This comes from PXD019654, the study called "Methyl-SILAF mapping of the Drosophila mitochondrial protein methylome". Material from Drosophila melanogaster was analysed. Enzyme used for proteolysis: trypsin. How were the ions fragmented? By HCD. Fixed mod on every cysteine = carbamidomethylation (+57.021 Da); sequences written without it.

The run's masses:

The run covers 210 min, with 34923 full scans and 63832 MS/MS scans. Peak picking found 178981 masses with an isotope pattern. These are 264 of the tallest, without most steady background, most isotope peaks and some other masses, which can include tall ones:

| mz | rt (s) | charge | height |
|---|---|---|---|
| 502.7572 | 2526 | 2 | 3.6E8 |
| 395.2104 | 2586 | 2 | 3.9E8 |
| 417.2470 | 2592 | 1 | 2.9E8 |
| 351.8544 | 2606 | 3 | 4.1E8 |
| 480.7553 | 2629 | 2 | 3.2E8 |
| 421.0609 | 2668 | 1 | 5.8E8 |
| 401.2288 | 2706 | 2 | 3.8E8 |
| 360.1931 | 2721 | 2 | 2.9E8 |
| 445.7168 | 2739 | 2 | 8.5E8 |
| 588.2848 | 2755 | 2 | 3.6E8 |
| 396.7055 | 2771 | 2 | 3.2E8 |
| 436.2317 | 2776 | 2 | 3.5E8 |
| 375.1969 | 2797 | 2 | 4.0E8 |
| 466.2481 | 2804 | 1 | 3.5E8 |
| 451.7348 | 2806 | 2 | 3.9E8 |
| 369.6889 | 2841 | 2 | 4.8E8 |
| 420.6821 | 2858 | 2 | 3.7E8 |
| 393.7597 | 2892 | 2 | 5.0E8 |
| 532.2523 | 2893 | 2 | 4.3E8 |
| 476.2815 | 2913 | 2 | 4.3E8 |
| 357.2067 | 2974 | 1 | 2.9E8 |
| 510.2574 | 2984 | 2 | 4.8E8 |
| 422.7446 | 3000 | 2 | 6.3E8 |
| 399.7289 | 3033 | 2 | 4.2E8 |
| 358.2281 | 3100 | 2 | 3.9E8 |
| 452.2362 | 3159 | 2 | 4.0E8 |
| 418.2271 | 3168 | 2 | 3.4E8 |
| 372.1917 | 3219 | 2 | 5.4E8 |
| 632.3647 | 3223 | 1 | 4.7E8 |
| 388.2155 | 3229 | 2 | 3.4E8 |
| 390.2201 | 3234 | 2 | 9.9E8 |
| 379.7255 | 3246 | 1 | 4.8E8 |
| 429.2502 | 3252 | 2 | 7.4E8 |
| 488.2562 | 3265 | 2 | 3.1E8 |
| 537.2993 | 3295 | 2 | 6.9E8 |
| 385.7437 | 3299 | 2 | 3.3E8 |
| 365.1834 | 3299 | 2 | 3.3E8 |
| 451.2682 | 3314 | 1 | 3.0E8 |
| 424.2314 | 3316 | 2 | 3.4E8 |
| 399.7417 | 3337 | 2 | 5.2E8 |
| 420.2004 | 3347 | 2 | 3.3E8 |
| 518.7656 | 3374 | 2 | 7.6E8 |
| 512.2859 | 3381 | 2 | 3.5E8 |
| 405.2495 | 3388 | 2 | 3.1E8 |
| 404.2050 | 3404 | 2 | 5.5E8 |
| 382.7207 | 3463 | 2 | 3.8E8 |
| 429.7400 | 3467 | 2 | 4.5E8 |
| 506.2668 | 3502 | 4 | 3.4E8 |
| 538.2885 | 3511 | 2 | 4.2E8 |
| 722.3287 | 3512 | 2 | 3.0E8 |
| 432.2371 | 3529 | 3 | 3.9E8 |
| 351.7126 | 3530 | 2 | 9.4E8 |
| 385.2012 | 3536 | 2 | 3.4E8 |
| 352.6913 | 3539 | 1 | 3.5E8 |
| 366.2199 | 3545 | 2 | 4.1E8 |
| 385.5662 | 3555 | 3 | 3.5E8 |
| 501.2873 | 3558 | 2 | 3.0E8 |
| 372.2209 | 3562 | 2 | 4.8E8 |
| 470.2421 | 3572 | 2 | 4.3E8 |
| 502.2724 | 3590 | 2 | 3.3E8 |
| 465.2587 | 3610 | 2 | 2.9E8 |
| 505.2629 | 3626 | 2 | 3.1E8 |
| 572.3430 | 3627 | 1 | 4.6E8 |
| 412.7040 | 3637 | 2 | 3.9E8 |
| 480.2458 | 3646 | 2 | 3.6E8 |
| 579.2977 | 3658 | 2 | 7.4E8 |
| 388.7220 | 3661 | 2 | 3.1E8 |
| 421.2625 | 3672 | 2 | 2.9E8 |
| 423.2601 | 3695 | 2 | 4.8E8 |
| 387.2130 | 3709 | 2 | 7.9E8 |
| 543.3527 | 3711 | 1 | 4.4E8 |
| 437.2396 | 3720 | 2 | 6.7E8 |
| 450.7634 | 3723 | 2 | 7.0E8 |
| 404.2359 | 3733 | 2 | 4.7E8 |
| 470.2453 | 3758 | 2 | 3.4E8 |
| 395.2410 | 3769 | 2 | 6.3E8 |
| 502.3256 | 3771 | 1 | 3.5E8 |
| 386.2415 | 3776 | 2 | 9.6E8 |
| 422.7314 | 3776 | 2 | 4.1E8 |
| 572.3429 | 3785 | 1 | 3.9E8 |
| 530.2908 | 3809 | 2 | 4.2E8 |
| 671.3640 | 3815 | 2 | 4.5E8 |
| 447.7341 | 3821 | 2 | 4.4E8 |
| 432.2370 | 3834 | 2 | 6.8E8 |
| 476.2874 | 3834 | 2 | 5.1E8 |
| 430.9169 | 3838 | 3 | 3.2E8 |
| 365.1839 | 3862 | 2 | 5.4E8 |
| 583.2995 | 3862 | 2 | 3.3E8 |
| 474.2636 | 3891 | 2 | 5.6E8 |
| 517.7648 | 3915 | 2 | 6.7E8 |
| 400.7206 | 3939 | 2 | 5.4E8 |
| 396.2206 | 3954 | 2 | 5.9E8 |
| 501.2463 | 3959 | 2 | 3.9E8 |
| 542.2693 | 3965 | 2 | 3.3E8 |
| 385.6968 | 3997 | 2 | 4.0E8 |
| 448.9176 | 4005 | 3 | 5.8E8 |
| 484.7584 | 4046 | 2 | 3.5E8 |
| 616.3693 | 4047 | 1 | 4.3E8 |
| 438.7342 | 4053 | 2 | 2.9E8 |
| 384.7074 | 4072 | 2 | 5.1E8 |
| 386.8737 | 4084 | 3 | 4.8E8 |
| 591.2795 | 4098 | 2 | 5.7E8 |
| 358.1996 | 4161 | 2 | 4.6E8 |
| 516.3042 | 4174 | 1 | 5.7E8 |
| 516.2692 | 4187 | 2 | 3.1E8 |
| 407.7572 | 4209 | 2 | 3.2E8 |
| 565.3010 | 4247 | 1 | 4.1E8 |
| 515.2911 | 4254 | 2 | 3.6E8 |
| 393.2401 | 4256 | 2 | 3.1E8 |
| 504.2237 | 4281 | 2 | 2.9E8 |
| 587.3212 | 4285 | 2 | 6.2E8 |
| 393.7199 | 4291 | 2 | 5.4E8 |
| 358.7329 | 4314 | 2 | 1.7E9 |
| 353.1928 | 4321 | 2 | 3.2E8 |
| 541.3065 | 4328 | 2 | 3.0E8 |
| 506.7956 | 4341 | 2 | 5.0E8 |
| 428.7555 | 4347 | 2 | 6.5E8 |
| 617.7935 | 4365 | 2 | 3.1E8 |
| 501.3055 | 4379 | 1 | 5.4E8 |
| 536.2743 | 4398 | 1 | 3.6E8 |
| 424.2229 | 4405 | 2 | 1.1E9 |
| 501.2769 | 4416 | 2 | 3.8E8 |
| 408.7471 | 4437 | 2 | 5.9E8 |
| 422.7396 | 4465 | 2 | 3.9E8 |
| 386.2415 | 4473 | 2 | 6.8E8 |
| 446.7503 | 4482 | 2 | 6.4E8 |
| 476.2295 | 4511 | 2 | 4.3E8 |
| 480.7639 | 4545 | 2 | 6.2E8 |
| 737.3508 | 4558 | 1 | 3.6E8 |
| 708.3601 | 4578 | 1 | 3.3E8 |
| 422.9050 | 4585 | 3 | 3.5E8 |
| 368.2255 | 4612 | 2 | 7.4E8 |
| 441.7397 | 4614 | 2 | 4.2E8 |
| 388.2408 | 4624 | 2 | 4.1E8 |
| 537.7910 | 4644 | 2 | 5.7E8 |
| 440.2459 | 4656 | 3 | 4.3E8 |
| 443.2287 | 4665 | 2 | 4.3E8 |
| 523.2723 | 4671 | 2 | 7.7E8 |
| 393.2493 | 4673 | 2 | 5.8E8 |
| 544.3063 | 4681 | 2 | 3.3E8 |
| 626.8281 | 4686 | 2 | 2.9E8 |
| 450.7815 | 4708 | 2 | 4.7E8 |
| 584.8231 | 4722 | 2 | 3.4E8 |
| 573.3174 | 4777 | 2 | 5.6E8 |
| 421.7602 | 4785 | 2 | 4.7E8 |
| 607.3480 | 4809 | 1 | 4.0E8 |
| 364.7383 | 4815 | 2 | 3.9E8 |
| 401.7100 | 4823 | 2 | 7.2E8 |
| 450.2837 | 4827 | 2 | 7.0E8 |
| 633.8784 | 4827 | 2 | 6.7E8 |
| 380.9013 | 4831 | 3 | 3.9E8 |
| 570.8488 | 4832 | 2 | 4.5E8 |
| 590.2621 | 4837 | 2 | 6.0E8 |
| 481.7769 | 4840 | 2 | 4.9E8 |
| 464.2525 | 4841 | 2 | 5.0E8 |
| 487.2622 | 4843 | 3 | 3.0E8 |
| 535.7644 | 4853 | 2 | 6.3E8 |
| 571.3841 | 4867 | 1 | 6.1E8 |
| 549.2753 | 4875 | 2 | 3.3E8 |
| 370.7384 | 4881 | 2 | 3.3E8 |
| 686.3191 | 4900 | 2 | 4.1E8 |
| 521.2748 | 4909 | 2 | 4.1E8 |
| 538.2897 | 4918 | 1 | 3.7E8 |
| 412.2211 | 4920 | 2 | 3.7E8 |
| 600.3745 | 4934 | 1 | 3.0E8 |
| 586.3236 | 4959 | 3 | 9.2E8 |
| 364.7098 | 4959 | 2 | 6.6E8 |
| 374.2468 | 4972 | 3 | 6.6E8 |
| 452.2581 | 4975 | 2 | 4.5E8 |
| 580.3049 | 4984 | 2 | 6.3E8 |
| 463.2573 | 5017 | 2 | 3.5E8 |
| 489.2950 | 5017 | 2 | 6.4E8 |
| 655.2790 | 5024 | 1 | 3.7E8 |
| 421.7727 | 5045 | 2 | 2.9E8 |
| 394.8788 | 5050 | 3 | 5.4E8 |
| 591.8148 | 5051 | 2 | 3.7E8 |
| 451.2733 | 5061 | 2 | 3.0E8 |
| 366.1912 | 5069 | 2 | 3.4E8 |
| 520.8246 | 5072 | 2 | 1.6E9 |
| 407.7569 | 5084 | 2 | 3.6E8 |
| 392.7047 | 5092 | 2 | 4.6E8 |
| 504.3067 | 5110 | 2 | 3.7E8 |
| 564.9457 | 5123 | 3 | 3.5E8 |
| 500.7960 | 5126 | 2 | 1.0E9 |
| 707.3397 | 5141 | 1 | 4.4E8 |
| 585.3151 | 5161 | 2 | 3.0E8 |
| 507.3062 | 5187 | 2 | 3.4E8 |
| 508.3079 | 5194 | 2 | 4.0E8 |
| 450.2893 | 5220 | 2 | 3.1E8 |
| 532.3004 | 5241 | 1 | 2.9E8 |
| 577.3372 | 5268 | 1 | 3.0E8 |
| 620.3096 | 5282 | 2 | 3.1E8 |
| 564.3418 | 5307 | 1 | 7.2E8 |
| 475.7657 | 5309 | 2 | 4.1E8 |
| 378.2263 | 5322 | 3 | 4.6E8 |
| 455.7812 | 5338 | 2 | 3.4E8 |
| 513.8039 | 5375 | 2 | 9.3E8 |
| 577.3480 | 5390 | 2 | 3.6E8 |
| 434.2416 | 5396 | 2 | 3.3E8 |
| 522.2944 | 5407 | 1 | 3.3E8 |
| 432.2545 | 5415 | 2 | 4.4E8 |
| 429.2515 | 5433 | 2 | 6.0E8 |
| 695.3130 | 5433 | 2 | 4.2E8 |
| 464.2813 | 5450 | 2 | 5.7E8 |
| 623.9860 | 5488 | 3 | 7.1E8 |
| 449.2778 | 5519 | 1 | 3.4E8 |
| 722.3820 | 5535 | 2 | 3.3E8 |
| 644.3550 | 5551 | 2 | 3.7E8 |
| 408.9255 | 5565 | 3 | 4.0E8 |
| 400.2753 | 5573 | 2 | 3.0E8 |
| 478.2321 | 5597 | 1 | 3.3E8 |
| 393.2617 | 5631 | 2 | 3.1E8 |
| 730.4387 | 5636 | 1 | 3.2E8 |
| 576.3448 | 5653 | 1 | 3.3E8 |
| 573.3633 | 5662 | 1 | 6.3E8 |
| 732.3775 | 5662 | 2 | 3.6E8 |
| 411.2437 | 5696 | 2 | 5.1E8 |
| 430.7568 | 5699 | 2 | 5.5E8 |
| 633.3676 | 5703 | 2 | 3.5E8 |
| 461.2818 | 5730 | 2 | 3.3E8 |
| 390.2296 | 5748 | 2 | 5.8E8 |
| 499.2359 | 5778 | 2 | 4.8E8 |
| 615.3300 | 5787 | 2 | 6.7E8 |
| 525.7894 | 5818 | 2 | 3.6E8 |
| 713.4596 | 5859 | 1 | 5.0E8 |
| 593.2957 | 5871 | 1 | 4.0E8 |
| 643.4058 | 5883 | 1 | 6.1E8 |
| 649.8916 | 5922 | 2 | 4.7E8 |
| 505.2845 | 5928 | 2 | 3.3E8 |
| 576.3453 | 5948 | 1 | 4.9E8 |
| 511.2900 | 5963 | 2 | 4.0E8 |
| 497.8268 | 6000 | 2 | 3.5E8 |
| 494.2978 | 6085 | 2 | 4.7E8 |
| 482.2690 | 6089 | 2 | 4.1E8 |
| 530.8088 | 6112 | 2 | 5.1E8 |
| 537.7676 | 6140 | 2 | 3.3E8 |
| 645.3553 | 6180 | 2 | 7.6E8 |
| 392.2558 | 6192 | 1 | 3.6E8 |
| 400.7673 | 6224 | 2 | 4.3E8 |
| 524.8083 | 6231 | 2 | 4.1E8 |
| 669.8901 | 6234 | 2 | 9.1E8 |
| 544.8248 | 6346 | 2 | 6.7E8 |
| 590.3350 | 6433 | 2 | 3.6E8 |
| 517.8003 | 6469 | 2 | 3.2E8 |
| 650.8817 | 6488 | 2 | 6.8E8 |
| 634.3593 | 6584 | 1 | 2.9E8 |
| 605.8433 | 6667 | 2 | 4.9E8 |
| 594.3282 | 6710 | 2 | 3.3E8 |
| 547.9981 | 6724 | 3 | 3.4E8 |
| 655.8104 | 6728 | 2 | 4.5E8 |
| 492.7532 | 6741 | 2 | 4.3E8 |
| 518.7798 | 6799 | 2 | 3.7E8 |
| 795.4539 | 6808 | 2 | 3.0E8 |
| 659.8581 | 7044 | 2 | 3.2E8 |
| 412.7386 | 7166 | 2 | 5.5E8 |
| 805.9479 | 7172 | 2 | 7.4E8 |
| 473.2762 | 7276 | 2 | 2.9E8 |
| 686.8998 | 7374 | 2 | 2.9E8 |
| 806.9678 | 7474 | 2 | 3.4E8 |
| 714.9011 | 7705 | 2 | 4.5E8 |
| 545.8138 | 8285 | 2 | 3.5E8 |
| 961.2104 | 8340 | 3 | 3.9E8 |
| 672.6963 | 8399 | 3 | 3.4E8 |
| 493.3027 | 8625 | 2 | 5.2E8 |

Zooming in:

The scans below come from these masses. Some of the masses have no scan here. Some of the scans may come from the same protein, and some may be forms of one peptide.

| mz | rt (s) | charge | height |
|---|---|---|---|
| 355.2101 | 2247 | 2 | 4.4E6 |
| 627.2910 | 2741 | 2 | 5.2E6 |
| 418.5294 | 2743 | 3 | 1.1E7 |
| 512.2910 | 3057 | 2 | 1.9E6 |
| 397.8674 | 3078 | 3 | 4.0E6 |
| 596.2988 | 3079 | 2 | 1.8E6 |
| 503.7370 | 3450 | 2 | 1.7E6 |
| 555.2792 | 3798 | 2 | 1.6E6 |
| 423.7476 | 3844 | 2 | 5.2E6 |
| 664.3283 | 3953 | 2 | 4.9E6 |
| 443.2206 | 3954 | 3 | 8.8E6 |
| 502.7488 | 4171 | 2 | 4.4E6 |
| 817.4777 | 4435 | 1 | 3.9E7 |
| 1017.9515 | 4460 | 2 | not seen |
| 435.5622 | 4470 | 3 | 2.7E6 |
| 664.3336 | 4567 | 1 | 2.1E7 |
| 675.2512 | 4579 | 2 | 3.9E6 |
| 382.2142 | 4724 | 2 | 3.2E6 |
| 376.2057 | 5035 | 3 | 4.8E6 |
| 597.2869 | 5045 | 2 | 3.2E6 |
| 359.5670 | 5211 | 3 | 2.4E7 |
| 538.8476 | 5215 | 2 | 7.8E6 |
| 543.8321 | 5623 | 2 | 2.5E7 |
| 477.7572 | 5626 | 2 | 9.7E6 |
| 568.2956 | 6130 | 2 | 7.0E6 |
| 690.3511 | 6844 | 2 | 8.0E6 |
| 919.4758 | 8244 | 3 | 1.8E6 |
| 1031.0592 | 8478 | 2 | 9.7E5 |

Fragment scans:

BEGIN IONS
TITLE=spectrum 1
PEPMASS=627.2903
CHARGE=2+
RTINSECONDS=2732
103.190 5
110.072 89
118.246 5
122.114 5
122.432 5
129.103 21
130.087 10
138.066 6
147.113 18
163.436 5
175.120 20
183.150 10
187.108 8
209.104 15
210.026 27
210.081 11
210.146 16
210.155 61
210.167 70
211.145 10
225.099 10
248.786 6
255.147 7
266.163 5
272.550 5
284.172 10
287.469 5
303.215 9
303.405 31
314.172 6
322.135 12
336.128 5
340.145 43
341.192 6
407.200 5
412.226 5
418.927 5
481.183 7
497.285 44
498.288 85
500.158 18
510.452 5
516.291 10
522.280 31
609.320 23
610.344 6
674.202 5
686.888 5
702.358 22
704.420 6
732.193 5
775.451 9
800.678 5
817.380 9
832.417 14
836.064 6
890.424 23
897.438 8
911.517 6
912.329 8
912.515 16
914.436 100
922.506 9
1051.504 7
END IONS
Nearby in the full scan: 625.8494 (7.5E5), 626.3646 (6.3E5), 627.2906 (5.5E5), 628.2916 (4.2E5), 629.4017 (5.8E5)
Sequences that fit:
- MAHPDGEVGNAR | 0.99
Ions assigned: 110.07 = immonium H; 175.12 = y1; 322.14 = b3-H2O; 340.15 = b3; 516.29 = y5; 702.36 = y7; 817.38 = y8; 914.44 = y9; 1051.50 = y10

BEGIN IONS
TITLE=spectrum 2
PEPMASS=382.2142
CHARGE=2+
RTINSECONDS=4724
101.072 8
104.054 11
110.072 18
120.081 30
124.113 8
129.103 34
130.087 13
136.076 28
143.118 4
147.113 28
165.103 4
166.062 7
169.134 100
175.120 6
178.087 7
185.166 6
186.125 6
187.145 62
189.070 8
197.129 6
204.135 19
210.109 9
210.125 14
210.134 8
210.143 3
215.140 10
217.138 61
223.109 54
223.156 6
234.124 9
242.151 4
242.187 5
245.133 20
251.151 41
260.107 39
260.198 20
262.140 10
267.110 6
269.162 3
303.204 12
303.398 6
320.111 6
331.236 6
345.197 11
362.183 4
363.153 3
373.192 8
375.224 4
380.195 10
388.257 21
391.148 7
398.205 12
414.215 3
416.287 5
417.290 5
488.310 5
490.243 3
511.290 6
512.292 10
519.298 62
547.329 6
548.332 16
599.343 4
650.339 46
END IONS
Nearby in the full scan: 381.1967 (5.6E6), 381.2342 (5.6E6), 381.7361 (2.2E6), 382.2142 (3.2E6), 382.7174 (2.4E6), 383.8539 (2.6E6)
Sequences that fit:
- LMMGALK | 0.99
Ions assigned: 104.05 = immonium M; 129.10 = y1-H2O; 130.09 = y1-NH3; 147.11 = y1; 217.14 = a2; 242.15 = GAL internal; 242.19 = y2-H2O; 245.13 = b2; 260.11 = MGA internal; 260.20 = y2; 320.11 = MMG internal; 331.24 = y3; 373.19 = MGAL internal; 388.26 = y4; 391.15 = MMGA internal; 519.30 = y5; 650.34 = y6

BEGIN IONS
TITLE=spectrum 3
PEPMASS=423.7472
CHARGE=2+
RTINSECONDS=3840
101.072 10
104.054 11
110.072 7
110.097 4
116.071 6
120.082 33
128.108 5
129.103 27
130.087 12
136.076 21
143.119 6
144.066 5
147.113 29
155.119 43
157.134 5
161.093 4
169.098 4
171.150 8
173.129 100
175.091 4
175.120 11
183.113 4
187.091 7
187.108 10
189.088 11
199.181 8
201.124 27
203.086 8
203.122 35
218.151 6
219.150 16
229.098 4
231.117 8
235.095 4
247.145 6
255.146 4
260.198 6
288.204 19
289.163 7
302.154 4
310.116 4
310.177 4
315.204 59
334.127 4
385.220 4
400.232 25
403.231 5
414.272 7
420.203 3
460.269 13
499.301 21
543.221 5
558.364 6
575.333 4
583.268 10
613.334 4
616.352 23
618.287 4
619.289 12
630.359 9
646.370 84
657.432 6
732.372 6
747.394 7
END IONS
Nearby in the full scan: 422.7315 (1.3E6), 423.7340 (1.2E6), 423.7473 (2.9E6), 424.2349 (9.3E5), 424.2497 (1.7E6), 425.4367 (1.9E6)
Sequences that fit:
- TVFVGRPA | 0.95
Ions assigned: 120.08 = immonium F; 169.10 = y2-H2O; 173.13 = a2; 183.11 = b2-H2O; 187.11 = y2; 201.12 = b2; 400.23 = y4; 460.27 = FVGR internal; 499.30 = y5; 646.37 = y6

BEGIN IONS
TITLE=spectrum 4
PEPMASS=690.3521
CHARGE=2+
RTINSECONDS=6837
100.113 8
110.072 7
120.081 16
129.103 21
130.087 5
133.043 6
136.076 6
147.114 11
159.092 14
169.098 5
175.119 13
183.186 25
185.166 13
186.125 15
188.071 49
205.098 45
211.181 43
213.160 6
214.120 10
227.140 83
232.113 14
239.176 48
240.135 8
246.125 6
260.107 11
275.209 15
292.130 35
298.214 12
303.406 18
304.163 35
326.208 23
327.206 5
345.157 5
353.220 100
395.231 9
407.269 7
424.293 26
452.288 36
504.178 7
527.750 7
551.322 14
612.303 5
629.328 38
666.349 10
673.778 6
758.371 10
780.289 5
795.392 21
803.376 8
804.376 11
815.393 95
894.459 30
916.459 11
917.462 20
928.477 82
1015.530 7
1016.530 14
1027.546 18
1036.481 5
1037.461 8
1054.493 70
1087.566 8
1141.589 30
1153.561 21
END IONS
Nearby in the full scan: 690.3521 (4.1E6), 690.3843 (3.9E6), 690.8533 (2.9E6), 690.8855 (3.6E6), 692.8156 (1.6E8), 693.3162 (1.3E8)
Sequences that fit:
- [Acetyl]-ALVCVEDFEKK | 0.99
Ions assigned: 120.08 = immonium F; 129.10 = y1-H2O; 130.09 = y1-NH3; 133.04 = immonium C(cam); 147.11 = y1; 227.14 = b2; 275.21 = y2; 298.21 = a3; 326.21 = b3; 504.18 = CVED internal; 527.75 = y8²⁺; 551.32 = y4; 666.35 = y5; 795.39 = y6; 894.46 = y7; 1036.48 = y8-H2O; 1037.46 = y8-NH3; 1054.49 = y8; 1153.56 = y9

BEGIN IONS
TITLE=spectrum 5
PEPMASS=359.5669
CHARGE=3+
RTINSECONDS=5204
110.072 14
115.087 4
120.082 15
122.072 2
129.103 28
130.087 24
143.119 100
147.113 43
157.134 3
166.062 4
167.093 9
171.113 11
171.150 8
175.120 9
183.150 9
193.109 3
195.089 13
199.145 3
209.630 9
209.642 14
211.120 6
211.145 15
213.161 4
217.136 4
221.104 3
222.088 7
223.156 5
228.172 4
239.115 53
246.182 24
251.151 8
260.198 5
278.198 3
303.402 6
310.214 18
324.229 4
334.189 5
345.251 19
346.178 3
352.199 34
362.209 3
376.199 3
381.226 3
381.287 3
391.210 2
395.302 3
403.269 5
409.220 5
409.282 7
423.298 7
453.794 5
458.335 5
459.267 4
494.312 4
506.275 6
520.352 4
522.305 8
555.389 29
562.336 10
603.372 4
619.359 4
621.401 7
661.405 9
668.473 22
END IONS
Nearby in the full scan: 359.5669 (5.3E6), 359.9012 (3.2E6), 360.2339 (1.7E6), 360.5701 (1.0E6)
Sequences that fit:
- GITHLPIVVK | 0.99
Ions assigned: 110.07 = immonium H; 129.10 = y1-H2O; 130.09 = y1-NH3; 143.12 = a2; 147.11 = y1; 171.11 = b2; 171.15 = VV-CO internal; 183.15 = LP-CO internal; 199.15 = VV internal; 211.12 = TH-CO internal; 211.15 = LP internal; 213.16 = IV internal; 221.10 = TH-H2O internal; 223.16 = HL-CO internal; 228.17 = y2-H2O; 239.12 = TH internal; 246.18 = y2; 251.15 = HL internal; 278.20 = y5²⁺; 310.21 = PIV internal; 324.23 = LPI internal; 334.19 = ITH-H2O internal; 345.25 = y3; 352.20 = ITH internal; 381.23 = a4; 391.21 = b4-H2O; 403.27 = y7²⁺; 409.22 = b4; 409.28 = PIVV internal; 423.30 = LPIV internal; 453.79 = y8²⁺; 458.34 = y4; 494.31 = a5; 522.31 = b5; 555.39 = y5; 619.36 = b6; 668.47 = y6

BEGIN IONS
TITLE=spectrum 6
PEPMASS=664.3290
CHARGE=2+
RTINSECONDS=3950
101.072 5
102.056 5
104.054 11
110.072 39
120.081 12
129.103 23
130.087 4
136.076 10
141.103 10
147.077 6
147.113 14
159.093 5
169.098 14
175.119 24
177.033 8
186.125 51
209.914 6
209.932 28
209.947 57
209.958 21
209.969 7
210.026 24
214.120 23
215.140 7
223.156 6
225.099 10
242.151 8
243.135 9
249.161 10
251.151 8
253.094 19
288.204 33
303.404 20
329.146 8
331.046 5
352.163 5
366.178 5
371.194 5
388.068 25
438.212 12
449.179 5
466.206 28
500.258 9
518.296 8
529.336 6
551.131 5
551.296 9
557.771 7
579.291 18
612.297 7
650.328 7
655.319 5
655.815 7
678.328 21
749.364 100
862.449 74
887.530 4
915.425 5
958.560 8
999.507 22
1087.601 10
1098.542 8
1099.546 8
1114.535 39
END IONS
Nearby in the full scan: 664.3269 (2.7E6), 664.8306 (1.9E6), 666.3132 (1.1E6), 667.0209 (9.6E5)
Sequences that fit:
- NVDHLACTEIR | 0.99
Ions assigned: 102.06 = immonium E; 110.07 = immonium H; 175.12 = y1; 186.13 = a2; 214.12 = b2; 215.14 = EI-CO internal; 223.16 = HL-CO internal; 225.10 = DH-CO internal; 243.14 = EI internal; 251.15 = HL internal; 253.09 = DH internal; 288.20 = y2; 329.15 = b3; 352.16 = VDH internal; 366.18 = y6-H2O²⁺; 438.21 = a4; 449.18 = b4-NH3; 466.21 = b4; 500.26 = y8²⁺; 518.30 = y4; 551.30 = a5; 557.77 = y9²⁺; 579.29 = b5; 650.33 = b6; 655.32 = prec-H2O²⁺; 655.82 = prec-NH3²⁺; 678.33 = y5; 749.36 = y6; 862.45 = y7; 999.51 = y8; 1114.54 = y9

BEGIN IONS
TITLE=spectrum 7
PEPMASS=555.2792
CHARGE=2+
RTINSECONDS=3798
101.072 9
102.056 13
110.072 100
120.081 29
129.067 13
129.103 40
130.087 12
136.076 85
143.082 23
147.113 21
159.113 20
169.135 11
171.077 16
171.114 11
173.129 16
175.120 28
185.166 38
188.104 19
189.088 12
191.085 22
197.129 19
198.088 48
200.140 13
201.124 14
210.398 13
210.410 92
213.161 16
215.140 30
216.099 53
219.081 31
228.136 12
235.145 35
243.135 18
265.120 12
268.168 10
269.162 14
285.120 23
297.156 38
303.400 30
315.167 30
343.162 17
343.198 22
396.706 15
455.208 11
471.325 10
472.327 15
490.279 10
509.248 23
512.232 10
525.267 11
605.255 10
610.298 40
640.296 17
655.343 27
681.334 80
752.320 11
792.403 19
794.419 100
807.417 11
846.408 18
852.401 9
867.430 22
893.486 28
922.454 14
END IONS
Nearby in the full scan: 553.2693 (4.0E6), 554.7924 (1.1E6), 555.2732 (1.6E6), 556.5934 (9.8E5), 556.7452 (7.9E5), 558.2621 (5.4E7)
Sequences that fit:
- SMVHGVLTHE | 0.65
- LENIDYNTK | 0.15
The fragments do not clearly separate these candidates.
Ions assigned (top candidate): 102.06 = immonium E; 110.07 = immonium H; 191.09 = a2; 219.08 = b2; 285.12 = y2; 396.71 = y7²⁺; 455.21 = b4; 512.23 = b5; 655.34 = y6; 792.40 = y7; 807.42 = b8-H2O

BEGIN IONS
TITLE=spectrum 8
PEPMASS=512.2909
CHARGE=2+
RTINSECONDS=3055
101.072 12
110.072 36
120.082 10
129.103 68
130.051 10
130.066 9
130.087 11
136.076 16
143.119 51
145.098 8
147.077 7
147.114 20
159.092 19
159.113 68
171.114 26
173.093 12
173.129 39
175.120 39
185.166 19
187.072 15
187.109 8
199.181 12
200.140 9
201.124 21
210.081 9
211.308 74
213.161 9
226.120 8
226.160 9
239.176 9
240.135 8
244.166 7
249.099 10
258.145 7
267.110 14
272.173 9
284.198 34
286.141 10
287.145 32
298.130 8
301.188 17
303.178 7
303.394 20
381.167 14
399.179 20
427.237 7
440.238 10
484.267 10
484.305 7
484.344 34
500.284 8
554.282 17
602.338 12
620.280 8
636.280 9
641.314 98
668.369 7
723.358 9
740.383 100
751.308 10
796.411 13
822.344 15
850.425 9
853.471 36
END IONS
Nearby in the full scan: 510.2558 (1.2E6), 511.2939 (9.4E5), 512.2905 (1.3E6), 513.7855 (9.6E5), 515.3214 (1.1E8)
Sequences that fit:
- GLIVSNHGAR | 0.99
Ions assigned: 110.07 = immonium H; 143.12 = a2; 171.11 = b2; 175.12 = y1; 284.20 = b3; 303.18 = y3; 427.24 = y8²⁺; 440.24 = y4; 554.28 = y5; 641.31 = y6; 723.36 = y7-NH3; 740.38 = y7; 853.47 = y8

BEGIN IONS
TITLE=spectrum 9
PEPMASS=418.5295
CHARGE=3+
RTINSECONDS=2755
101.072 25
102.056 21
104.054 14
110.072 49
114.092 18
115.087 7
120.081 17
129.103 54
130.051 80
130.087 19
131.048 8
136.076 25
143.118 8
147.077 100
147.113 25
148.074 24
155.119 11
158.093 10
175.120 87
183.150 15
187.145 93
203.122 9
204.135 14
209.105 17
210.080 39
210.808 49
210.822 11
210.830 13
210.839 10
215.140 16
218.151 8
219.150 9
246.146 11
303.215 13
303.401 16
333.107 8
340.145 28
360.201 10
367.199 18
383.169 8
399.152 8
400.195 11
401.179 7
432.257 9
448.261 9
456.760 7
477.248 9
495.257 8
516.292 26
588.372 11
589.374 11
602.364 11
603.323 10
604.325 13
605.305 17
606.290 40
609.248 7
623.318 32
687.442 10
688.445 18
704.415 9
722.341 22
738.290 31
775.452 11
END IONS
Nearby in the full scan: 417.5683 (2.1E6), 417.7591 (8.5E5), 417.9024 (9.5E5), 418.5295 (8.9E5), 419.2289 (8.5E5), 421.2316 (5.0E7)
Same neutral mass as scan 1, in a different charge state and at about the same time. Shared peaks include scan 1's b3, y1 and y5.
Sequences that fit:
- MAHPDGEVGNAR | 0.90
Ions assigned: 102.06 = immonium E; 104.05 = immonium M; 110.07 = immonium H; 158.09 = y1-NH3; 175.12 = y1; 340.15 = b3; 360.20 = y3; 400.20 = y4-NH3; 516.29 = y5; 609.25 = b6; 738.29 = b7

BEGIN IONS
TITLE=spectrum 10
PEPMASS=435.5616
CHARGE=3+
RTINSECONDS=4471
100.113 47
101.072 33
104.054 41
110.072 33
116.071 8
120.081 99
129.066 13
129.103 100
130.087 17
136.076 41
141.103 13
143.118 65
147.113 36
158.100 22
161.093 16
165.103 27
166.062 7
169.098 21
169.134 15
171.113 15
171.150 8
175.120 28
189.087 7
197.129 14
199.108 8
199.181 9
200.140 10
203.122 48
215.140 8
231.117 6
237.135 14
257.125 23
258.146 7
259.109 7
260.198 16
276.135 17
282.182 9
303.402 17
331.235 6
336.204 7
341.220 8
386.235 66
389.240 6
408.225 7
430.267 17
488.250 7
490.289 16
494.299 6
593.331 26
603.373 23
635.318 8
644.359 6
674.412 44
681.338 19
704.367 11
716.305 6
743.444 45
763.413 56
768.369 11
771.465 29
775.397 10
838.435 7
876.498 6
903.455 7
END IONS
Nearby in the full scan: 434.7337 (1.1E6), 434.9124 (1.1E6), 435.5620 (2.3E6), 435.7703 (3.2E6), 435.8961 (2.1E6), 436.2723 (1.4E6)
Sequences that fit:
- MVVHESQYAKL | 0.85
Ions assigned: 101.07 = immonium Q; 104.05 = immonium M; 110.07 = immonium H; 136.08 = immonium Y; 203.12 = a2; 231.12 = b2; 260.20 = y2; 331.24 = y3; 488.25 = y8²⁺; 494.30 = y4; 838.44 = y7

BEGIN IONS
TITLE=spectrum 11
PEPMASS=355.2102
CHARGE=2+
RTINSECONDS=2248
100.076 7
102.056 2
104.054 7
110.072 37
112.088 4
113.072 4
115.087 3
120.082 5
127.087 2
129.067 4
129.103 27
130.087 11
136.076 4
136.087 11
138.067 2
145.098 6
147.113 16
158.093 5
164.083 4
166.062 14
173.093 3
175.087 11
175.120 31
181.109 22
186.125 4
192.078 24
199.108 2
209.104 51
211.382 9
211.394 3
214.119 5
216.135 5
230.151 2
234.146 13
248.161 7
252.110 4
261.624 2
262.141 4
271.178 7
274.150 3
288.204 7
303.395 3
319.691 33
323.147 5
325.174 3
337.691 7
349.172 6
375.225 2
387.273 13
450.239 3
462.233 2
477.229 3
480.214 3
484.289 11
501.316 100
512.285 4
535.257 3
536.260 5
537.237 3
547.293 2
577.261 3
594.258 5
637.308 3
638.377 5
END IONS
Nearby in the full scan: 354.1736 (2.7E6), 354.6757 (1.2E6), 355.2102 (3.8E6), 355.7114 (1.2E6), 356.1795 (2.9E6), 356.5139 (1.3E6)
Sequences that fit:
- HGGAVLR | 0.95
Ions assigned: 110.07 = immonium H; 112.09 = immonium R-NH3; 158.09 = y1-NH3; 175.12 = y1; 252.11 = b3; 271.18 = y2-NH3; 288.20 = y2; 323.15 = b4; 387.27 = y3

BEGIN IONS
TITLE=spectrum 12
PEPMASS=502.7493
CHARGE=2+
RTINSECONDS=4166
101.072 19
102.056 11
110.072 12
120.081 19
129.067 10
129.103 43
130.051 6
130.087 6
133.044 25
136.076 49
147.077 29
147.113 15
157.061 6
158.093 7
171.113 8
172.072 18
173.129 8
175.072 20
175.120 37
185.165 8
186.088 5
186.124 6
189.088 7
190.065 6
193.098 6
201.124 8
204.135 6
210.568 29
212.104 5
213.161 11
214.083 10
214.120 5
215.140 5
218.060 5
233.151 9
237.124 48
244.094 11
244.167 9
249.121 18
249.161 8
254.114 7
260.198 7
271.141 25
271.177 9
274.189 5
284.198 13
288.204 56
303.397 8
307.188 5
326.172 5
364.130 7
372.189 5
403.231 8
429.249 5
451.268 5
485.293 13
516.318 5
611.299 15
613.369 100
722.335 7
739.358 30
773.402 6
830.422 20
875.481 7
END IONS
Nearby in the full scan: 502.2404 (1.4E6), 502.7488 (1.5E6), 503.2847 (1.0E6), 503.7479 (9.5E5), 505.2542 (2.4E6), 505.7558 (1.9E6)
Sequences that fit:
- SSGCPIDLR | 0.99
Ions assigned: 133.04 = immonium C(cam); 147.08 = a2; 157.06 = b2-H2O; 158.09 = y1-NH3; 175.07 = b2; 175.12 = y1; 214.08 = b3-H2O; 271.18 = y2-NH3; 288.20 = y2; 307.19 = y5²⁺; 326.17 = PID internal; 403.23 = y3; 516.32 = y4; 613.37 = y5; 773.40 = y6; 830.42 = y7

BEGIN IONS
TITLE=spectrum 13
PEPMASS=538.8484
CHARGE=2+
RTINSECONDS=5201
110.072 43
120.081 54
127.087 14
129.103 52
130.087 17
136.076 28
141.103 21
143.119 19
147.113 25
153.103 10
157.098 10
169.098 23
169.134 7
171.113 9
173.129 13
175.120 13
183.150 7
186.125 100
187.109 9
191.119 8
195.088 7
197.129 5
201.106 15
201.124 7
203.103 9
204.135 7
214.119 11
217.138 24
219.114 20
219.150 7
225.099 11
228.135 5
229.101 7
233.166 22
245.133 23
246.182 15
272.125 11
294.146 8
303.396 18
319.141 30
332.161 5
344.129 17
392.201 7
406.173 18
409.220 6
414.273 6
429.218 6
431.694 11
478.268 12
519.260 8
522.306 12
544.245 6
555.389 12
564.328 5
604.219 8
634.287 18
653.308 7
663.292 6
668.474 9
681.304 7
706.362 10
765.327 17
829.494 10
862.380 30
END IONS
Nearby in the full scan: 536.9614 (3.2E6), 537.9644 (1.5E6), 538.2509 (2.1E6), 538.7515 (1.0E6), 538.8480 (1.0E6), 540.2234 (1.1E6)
The same neutral mass as scan 5, in a different charge state and at about the same time. Recurring here: scan 5's b2, b4, b5, y1, y2, y5 and y6.
Sequences that fit:
- GITHLPIVVK | 0.99
Ions assigned: 110.07 = immonium H; 129.10 = y1-H2O; 130.09 = y1-NH3; 143.12 = a2; 147.11 = y1; 153.10 = b2-H2O; 171.11 = b2; 246.18 = y2; 409.22 = b4; 522.31 = b5; 555.39 = y5; 668.47 = y6

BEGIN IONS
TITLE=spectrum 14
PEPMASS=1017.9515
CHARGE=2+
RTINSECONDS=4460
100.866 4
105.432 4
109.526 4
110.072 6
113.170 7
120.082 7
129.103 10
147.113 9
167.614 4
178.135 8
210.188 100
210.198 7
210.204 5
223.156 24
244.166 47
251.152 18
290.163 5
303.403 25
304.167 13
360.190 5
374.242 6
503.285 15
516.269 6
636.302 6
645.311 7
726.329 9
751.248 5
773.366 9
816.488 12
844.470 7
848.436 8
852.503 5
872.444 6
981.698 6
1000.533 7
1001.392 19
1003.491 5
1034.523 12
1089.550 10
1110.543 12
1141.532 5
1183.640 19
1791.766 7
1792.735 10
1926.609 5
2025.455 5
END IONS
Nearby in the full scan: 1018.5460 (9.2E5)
Sequences that fit:
- HISCEVCDPTVTGGYDPK | 0.90
Ions assigned: 110.07 = immonium H; 129.10 = y1-H2O; 147.11 = y1; 223.16 = a2; 244.17 = y2; 251.15 = b2; 636.30 = y6; 726.33 = b6; 1001.39 = b8; 1034.52 = y10

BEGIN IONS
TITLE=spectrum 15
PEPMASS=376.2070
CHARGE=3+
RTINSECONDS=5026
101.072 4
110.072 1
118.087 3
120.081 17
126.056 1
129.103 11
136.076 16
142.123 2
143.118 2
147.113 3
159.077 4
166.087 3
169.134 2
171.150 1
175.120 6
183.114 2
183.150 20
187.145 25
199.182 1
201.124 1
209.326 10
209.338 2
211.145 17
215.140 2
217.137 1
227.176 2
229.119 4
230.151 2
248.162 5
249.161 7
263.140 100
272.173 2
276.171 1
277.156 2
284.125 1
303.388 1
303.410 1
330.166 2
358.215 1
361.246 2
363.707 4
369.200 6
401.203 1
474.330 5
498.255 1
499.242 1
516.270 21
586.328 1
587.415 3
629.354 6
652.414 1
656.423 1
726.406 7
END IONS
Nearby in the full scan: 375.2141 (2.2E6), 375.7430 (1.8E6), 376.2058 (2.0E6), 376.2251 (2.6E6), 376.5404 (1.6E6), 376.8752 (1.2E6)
Sequences that fit:
- TIDAPIFGHR | 0.99
Ions assigned: 110.07 = immonium H; 120.08 = immonium F; 175.12 = y1; 187.15 = a2; 215.14 = b2; 284.13 = DAP internal; 330.17 = b3; 358.22 = PIF internal; 363.71 = y6²⁺; 369.20 = y3; 401.20 = b4; 498.26 = b5; 499.24 = y4-NH3; 516.27 = y4; 629.35 = y5; 726.41 = y6

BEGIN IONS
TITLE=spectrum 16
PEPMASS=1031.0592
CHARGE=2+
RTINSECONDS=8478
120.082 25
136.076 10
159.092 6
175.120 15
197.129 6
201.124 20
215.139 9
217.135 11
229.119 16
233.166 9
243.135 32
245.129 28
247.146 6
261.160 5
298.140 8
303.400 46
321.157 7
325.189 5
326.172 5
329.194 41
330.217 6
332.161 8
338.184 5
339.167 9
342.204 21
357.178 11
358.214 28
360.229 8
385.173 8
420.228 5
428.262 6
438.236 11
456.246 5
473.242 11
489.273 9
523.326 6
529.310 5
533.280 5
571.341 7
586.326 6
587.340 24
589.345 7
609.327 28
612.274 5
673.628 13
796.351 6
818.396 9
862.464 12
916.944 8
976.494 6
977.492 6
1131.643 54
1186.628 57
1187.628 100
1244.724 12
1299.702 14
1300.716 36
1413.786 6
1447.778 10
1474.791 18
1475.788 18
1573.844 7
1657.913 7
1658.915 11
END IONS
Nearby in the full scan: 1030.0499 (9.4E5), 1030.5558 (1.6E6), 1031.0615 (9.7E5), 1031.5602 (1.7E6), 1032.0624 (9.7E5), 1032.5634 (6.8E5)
Sequences that fit: unknown

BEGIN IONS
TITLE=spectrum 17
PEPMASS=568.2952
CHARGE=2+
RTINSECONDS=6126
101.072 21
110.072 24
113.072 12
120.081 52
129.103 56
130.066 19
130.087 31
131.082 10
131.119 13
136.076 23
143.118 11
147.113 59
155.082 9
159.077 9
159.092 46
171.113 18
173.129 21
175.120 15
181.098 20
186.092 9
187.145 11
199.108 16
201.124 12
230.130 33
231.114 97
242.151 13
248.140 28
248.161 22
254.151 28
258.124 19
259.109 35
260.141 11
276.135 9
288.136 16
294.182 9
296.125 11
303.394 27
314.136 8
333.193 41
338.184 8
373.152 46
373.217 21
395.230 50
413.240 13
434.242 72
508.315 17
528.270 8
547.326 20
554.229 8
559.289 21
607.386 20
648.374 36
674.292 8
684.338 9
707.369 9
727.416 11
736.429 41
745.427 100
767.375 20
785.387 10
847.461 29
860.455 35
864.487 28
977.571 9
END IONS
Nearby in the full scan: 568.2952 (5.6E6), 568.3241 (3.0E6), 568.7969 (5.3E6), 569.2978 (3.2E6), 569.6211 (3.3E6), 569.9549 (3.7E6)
Sequences that fit:
- QFDPTITWK | 0.99
Ions assigned: 101.07 = a1; 120.08 = immonium F; 129.10 = y1-H2O; 130.09 = y1-NH3; 147.11 = y1; 159.09 = immonium W; 171.11 = PT-CO internal; 181.10 = PT-H2O internal; 199.11 = PT internal; 248.14 = a2; 258.12 = b2-H2O; 259.11 = b2-NH3; 260.14 = TW-CO internal; 276.14 = b2; 288.14 = TW internal; 296.13 = DPT-H2O internal; 314.14 = DPT internal; 333.19 = y2; 373.15 = b3-H2O; 373.22 = y6²⁺; 413.24 = PTIT internal; 434.24 = y3; 547.33 = y4; 559.29 = prec-H2O²⁺; 648.37 = y5; 684.34 = b6-H2O; 727.42 = y6-H2O; 745.43 = y6; 785.39 = b7-H2O; 860.46 = y7

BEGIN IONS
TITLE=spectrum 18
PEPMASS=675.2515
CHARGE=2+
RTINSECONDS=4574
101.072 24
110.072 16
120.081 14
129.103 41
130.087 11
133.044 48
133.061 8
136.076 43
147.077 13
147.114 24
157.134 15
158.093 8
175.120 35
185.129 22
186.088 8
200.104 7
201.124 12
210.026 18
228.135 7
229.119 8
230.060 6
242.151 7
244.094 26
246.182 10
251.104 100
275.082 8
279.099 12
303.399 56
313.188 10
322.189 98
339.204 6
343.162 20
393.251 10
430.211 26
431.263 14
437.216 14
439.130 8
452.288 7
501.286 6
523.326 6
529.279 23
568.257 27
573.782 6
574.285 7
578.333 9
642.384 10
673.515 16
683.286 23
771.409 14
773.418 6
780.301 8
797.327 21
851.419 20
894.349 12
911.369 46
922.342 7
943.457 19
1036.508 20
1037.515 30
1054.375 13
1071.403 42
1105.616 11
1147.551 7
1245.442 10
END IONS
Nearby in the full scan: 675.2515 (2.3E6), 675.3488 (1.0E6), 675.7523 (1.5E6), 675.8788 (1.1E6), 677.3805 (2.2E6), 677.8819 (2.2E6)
Sequences that fit:
- DYCNNDMDFR | 0.99
Ions assigned: 120.08 = immonium F; 133.04 = immonium C(cam); 136.08 = immonium Y; 158.09 = y1-NH3; 175.12 = y1; 251.10 = a2; 275.08 = CN internal; 279.10 = b2; 322.19 = y2; 437.22 = y3; 439.13 = b3; 568.26 = y4; 683.29 = y5; 780.30 = y6-NH3; 797.33 = y6; 894.35 = y7-NH3; 911.37 = y7; 1054.38 = y8-NH3; 1071.40 = y8

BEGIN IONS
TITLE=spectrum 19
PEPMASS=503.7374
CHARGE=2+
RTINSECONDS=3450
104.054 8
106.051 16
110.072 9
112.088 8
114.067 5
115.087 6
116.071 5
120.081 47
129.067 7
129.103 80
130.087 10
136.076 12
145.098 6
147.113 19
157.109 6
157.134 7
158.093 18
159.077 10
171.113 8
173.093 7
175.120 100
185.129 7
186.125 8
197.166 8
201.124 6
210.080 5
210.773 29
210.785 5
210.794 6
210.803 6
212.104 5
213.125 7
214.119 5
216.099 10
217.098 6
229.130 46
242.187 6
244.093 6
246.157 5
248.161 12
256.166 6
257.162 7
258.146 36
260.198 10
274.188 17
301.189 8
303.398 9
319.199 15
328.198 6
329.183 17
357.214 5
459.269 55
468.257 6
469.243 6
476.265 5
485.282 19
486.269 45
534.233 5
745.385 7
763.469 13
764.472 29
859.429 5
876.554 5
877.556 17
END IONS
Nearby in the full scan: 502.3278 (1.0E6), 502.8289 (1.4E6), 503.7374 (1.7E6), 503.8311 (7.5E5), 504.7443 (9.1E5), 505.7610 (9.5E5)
Sequences that fit:
- ATGVGNAAMGAS | 0.65
Ions assigned: 104.05 = immonium M; 106.05 = y1; 145.10 = a2; 159.08 = y2-H2O; 173.09 = b2; 212.10 = b3-H2O; 216.10 = y3-H2O; 301.19 = a4; 329.18 = b4

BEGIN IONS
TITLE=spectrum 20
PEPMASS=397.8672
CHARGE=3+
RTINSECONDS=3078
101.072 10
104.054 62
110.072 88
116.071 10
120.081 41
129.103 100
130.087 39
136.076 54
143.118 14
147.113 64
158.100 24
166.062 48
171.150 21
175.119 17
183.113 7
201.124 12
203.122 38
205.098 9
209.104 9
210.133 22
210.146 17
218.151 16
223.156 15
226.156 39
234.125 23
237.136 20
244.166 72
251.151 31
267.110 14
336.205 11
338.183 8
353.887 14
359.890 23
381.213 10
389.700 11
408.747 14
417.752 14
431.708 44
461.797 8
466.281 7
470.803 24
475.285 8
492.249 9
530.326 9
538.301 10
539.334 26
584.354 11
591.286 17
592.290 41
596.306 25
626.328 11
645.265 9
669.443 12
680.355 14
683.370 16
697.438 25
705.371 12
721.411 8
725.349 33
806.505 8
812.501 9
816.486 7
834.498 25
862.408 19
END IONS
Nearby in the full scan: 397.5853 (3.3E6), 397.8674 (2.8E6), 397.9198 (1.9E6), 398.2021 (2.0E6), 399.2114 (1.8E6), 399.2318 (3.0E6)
Against scan 10, the neutral mass is about 113.08 Da lighter. Shifted by that mass, divided by the ion's charge: scan 10's y2 to 147.11 (y1 here), y3 to 218.15 (y2 here), y4 to 381.21 (y3 here), y7 to 725.35 (y6 here), y8²⁺ to 431.71 (y7²⁺ here).
Sequences that fit:
- MVVHESQYAK | 0.99
Ions assigned: 101.07 = immonium Q; 104.05 = immonium M; 110.07 = immonium H; 129.10 = y1-H2O; 130.09 = y1-NH3; 136.08 = immonium Y; 147.11 = y1; 201.12 = y2-NH3; 203.12 = a2; 218.15 = y2; 234.13 = b4²⁺; 336.21 = VVH internal; 381.21 = y3; 431.71 = y7²⁺; 492.25 = y4-NH3; 596.31 = y5; 725.35 = y6; 862.41 = y7

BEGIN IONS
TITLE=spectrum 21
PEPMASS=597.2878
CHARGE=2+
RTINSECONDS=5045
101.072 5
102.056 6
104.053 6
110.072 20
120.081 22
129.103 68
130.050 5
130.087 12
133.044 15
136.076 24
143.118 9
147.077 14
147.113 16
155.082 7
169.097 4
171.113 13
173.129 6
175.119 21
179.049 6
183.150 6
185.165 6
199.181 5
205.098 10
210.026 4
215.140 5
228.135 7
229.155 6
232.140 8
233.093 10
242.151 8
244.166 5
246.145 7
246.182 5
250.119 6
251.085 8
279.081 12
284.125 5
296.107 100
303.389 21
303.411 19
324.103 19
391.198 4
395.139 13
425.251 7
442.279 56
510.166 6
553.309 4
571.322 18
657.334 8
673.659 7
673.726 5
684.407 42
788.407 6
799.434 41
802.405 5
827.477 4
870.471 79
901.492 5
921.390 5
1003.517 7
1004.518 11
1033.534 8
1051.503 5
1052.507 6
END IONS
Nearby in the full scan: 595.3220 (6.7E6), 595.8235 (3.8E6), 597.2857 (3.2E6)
Sequences that fit:
- CYADLEPIGR | 0.99
Ions assigned: 102.06 = immonium E; 133.04 = a1; 136.08 = immonium Y; 143.12 = IG-CO internal; 171.11 = IG internal; 175.12 = y1; 232.14 = y2; 296.11 = a2; 324.10 = b2; 395.14 = b3; 425.25 = y4-NH3; 442.28 = y4; 510.17 = b4; 553.31 = y5-H2O; 571.32 = y5; 684.41 = y6; 799.43 = y7; 870.47 = y8; 1033.53 = y9

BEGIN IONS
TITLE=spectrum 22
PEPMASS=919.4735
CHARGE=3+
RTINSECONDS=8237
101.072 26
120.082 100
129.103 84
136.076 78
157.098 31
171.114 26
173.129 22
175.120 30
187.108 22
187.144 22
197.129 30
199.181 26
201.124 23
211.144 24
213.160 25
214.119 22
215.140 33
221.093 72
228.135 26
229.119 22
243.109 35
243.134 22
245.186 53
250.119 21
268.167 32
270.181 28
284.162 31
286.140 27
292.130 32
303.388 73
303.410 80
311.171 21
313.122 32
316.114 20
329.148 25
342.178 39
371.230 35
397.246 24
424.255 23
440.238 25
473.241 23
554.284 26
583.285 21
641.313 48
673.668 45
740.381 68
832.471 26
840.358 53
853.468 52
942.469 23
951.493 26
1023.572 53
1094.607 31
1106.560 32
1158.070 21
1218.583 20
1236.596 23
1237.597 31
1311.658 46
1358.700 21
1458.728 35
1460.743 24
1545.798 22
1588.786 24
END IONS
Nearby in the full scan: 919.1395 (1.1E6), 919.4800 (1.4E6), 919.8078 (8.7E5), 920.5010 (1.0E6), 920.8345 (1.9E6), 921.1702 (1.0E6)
Sequences that fit:
- GVLTAEDAVLAQEFGCAGLIVSNHGAR isolated at M+1 | 0.98
Ions assigned: 101.07 = immonium Q; 120.08 = immonium F; 129.10 = a2; 157.10 = b2; 175.12 = y1; 270.18 = b3; 286.14 = DAV internal; 316.11 = AED internal; 329.15 = AQE internal; 371.23 = b4; 424.26 = b5-H2O; 440.24 = y4; 554.28 = y5; 641.31 = y6; 740.38 = y7; 853.47 = y8; 1023.57 = y10; 1094.61 = y11; 1311.66 = y13; 1458.73 = y14

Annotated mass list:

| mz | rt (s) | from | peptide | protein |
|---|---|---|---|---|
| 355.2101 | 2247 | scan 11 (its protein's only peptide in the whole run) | HGGAVLR | dwg-RA (rests on one peptide) |
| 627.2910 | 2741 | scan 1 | MAHPDGEVGNAR | (S)-2-hydroxy-acid oxidase (A1Z8D2) |
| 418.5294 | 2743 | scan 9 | MAHPDGEVGNAR | (S)-2-hydroxy-acid oxidase (A1Z8D2) |
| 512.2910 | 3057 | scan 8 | GLIVSNHGAR | (S)-2-hydroxy-acid oxidase (A1Z8D2) |
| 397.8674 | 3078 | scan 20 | MVVHESQYAK | (S)-2-hydroxy-acid oxidase (A1Z8D2) |
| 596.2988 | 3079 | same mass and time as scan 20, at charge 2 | MVVHESQYAK | (S)-2-hydroxy-acid oxidase (A1Z8D2) |
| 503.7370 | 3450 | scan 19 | ATGVGNAAMGAS (uncertain) | (S)-2-hydroxy-acid oxidase (A1Z8D2), if the peptide is right |
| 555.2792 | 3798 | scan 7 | SMVHGVLTHE (uncertain) | Mitochondrial inner membrane protease ATP23 (Q9VJD0), if the peptide is right |
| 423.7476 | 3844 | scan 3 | TVFVGRPA | (S)-2-hydroxy-acid oxidase (A1Z8D2) |
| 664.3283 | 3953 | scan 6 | NVDHLACTEIR | Mitochondrial inner membrane protease ATP23 (Q9VJD0) |
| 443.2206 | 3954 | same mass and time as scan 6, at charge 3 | NVDHLACTEIR | Mitochondrial inner membrane protease ATP23 (Q9VJD0) |
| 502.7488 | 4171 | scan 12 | SSGCPIDLR | Mitochondrial inner membrane protease ATP23 (Q9VJD0) |
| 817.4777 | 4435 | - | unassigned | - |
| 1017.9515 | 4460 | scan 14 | HISCEVCDPTVTGGYDPK | Mitochondrial inner membrane protease ATP23 (Q9VJD0) |
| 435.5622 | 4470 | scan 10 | MVVHESQYAKL | (S)-2-hydroxy-acid oxidase (A1Z8D2) |
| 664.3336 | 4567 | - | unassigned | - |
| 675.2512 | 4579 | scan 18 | DYCNNDMDFR | Mitochondrial inner membrane protease ATP23 (Q9VJD0) |
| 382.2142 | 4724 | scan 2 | LMMGALK | Mitochondrial inner membrane protease ATP23 (Q9VJD0) |
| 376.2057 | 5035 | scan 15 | TIDAPIFGHR | (S)-2-hydroxy-acid oxidase (A1Z8D2) |
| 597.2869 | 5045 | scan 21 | CYADLEPIGR | Mitochondrial inner membrane protease ATP23 (Q9VJD0) |
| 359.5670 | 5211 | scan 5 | GITHLPIVVK | (S)-2-hydroxy-acid oxidase (A1Z8D2) |
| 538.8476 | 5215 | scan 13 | GITHLPIVVK | (S)-2-hydroxy-acid oxidase (A1Z8D2) |
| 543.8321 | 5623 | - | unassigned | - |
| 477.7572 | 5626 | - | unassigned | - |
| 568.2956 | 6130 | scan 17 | QFDPTITWK | (S)-2-hydroxy-acid oxidase (A1Z8D2) |
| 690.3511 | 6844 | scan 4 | [Acetyl]-ALVCVEDFEKK | (S)-2-hydroxy-acid oxidase (A1Z8D2) |
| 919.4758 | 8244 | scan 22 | GVLTAEDAVLAQEFGCAGLIVSNHGAR isolated at M+1 | (S)-2-hydroxy-acid oxidase (A1Z8D2) |
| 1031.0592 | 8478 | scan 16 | unassigned | - |

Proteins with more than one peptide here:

- Scans 1, 3, 4, 5, 8, 9, 10, 13, 15, 17, 20 and 22: 10 peptides of (S)-2-hydroxy-acid oxidase (CG18003-RC, A1Z8D2). These scans cover residues 36-46, 117-128, 190-199, 243-251, 258-294, 341-348 and 390-400 of its 400 residues. Scan 19 may belong here too.
- Scans 2, 6, 12, 14, 18 and 21: 6 peptides of Mitochondrial inner membrane protease ATP23 (Dmel\CG5131, Q9VJD0). These scans cover residues 105-120, 122-139, 169-189 and 250-259 of its 283 residues. Scan 7 may belong here too.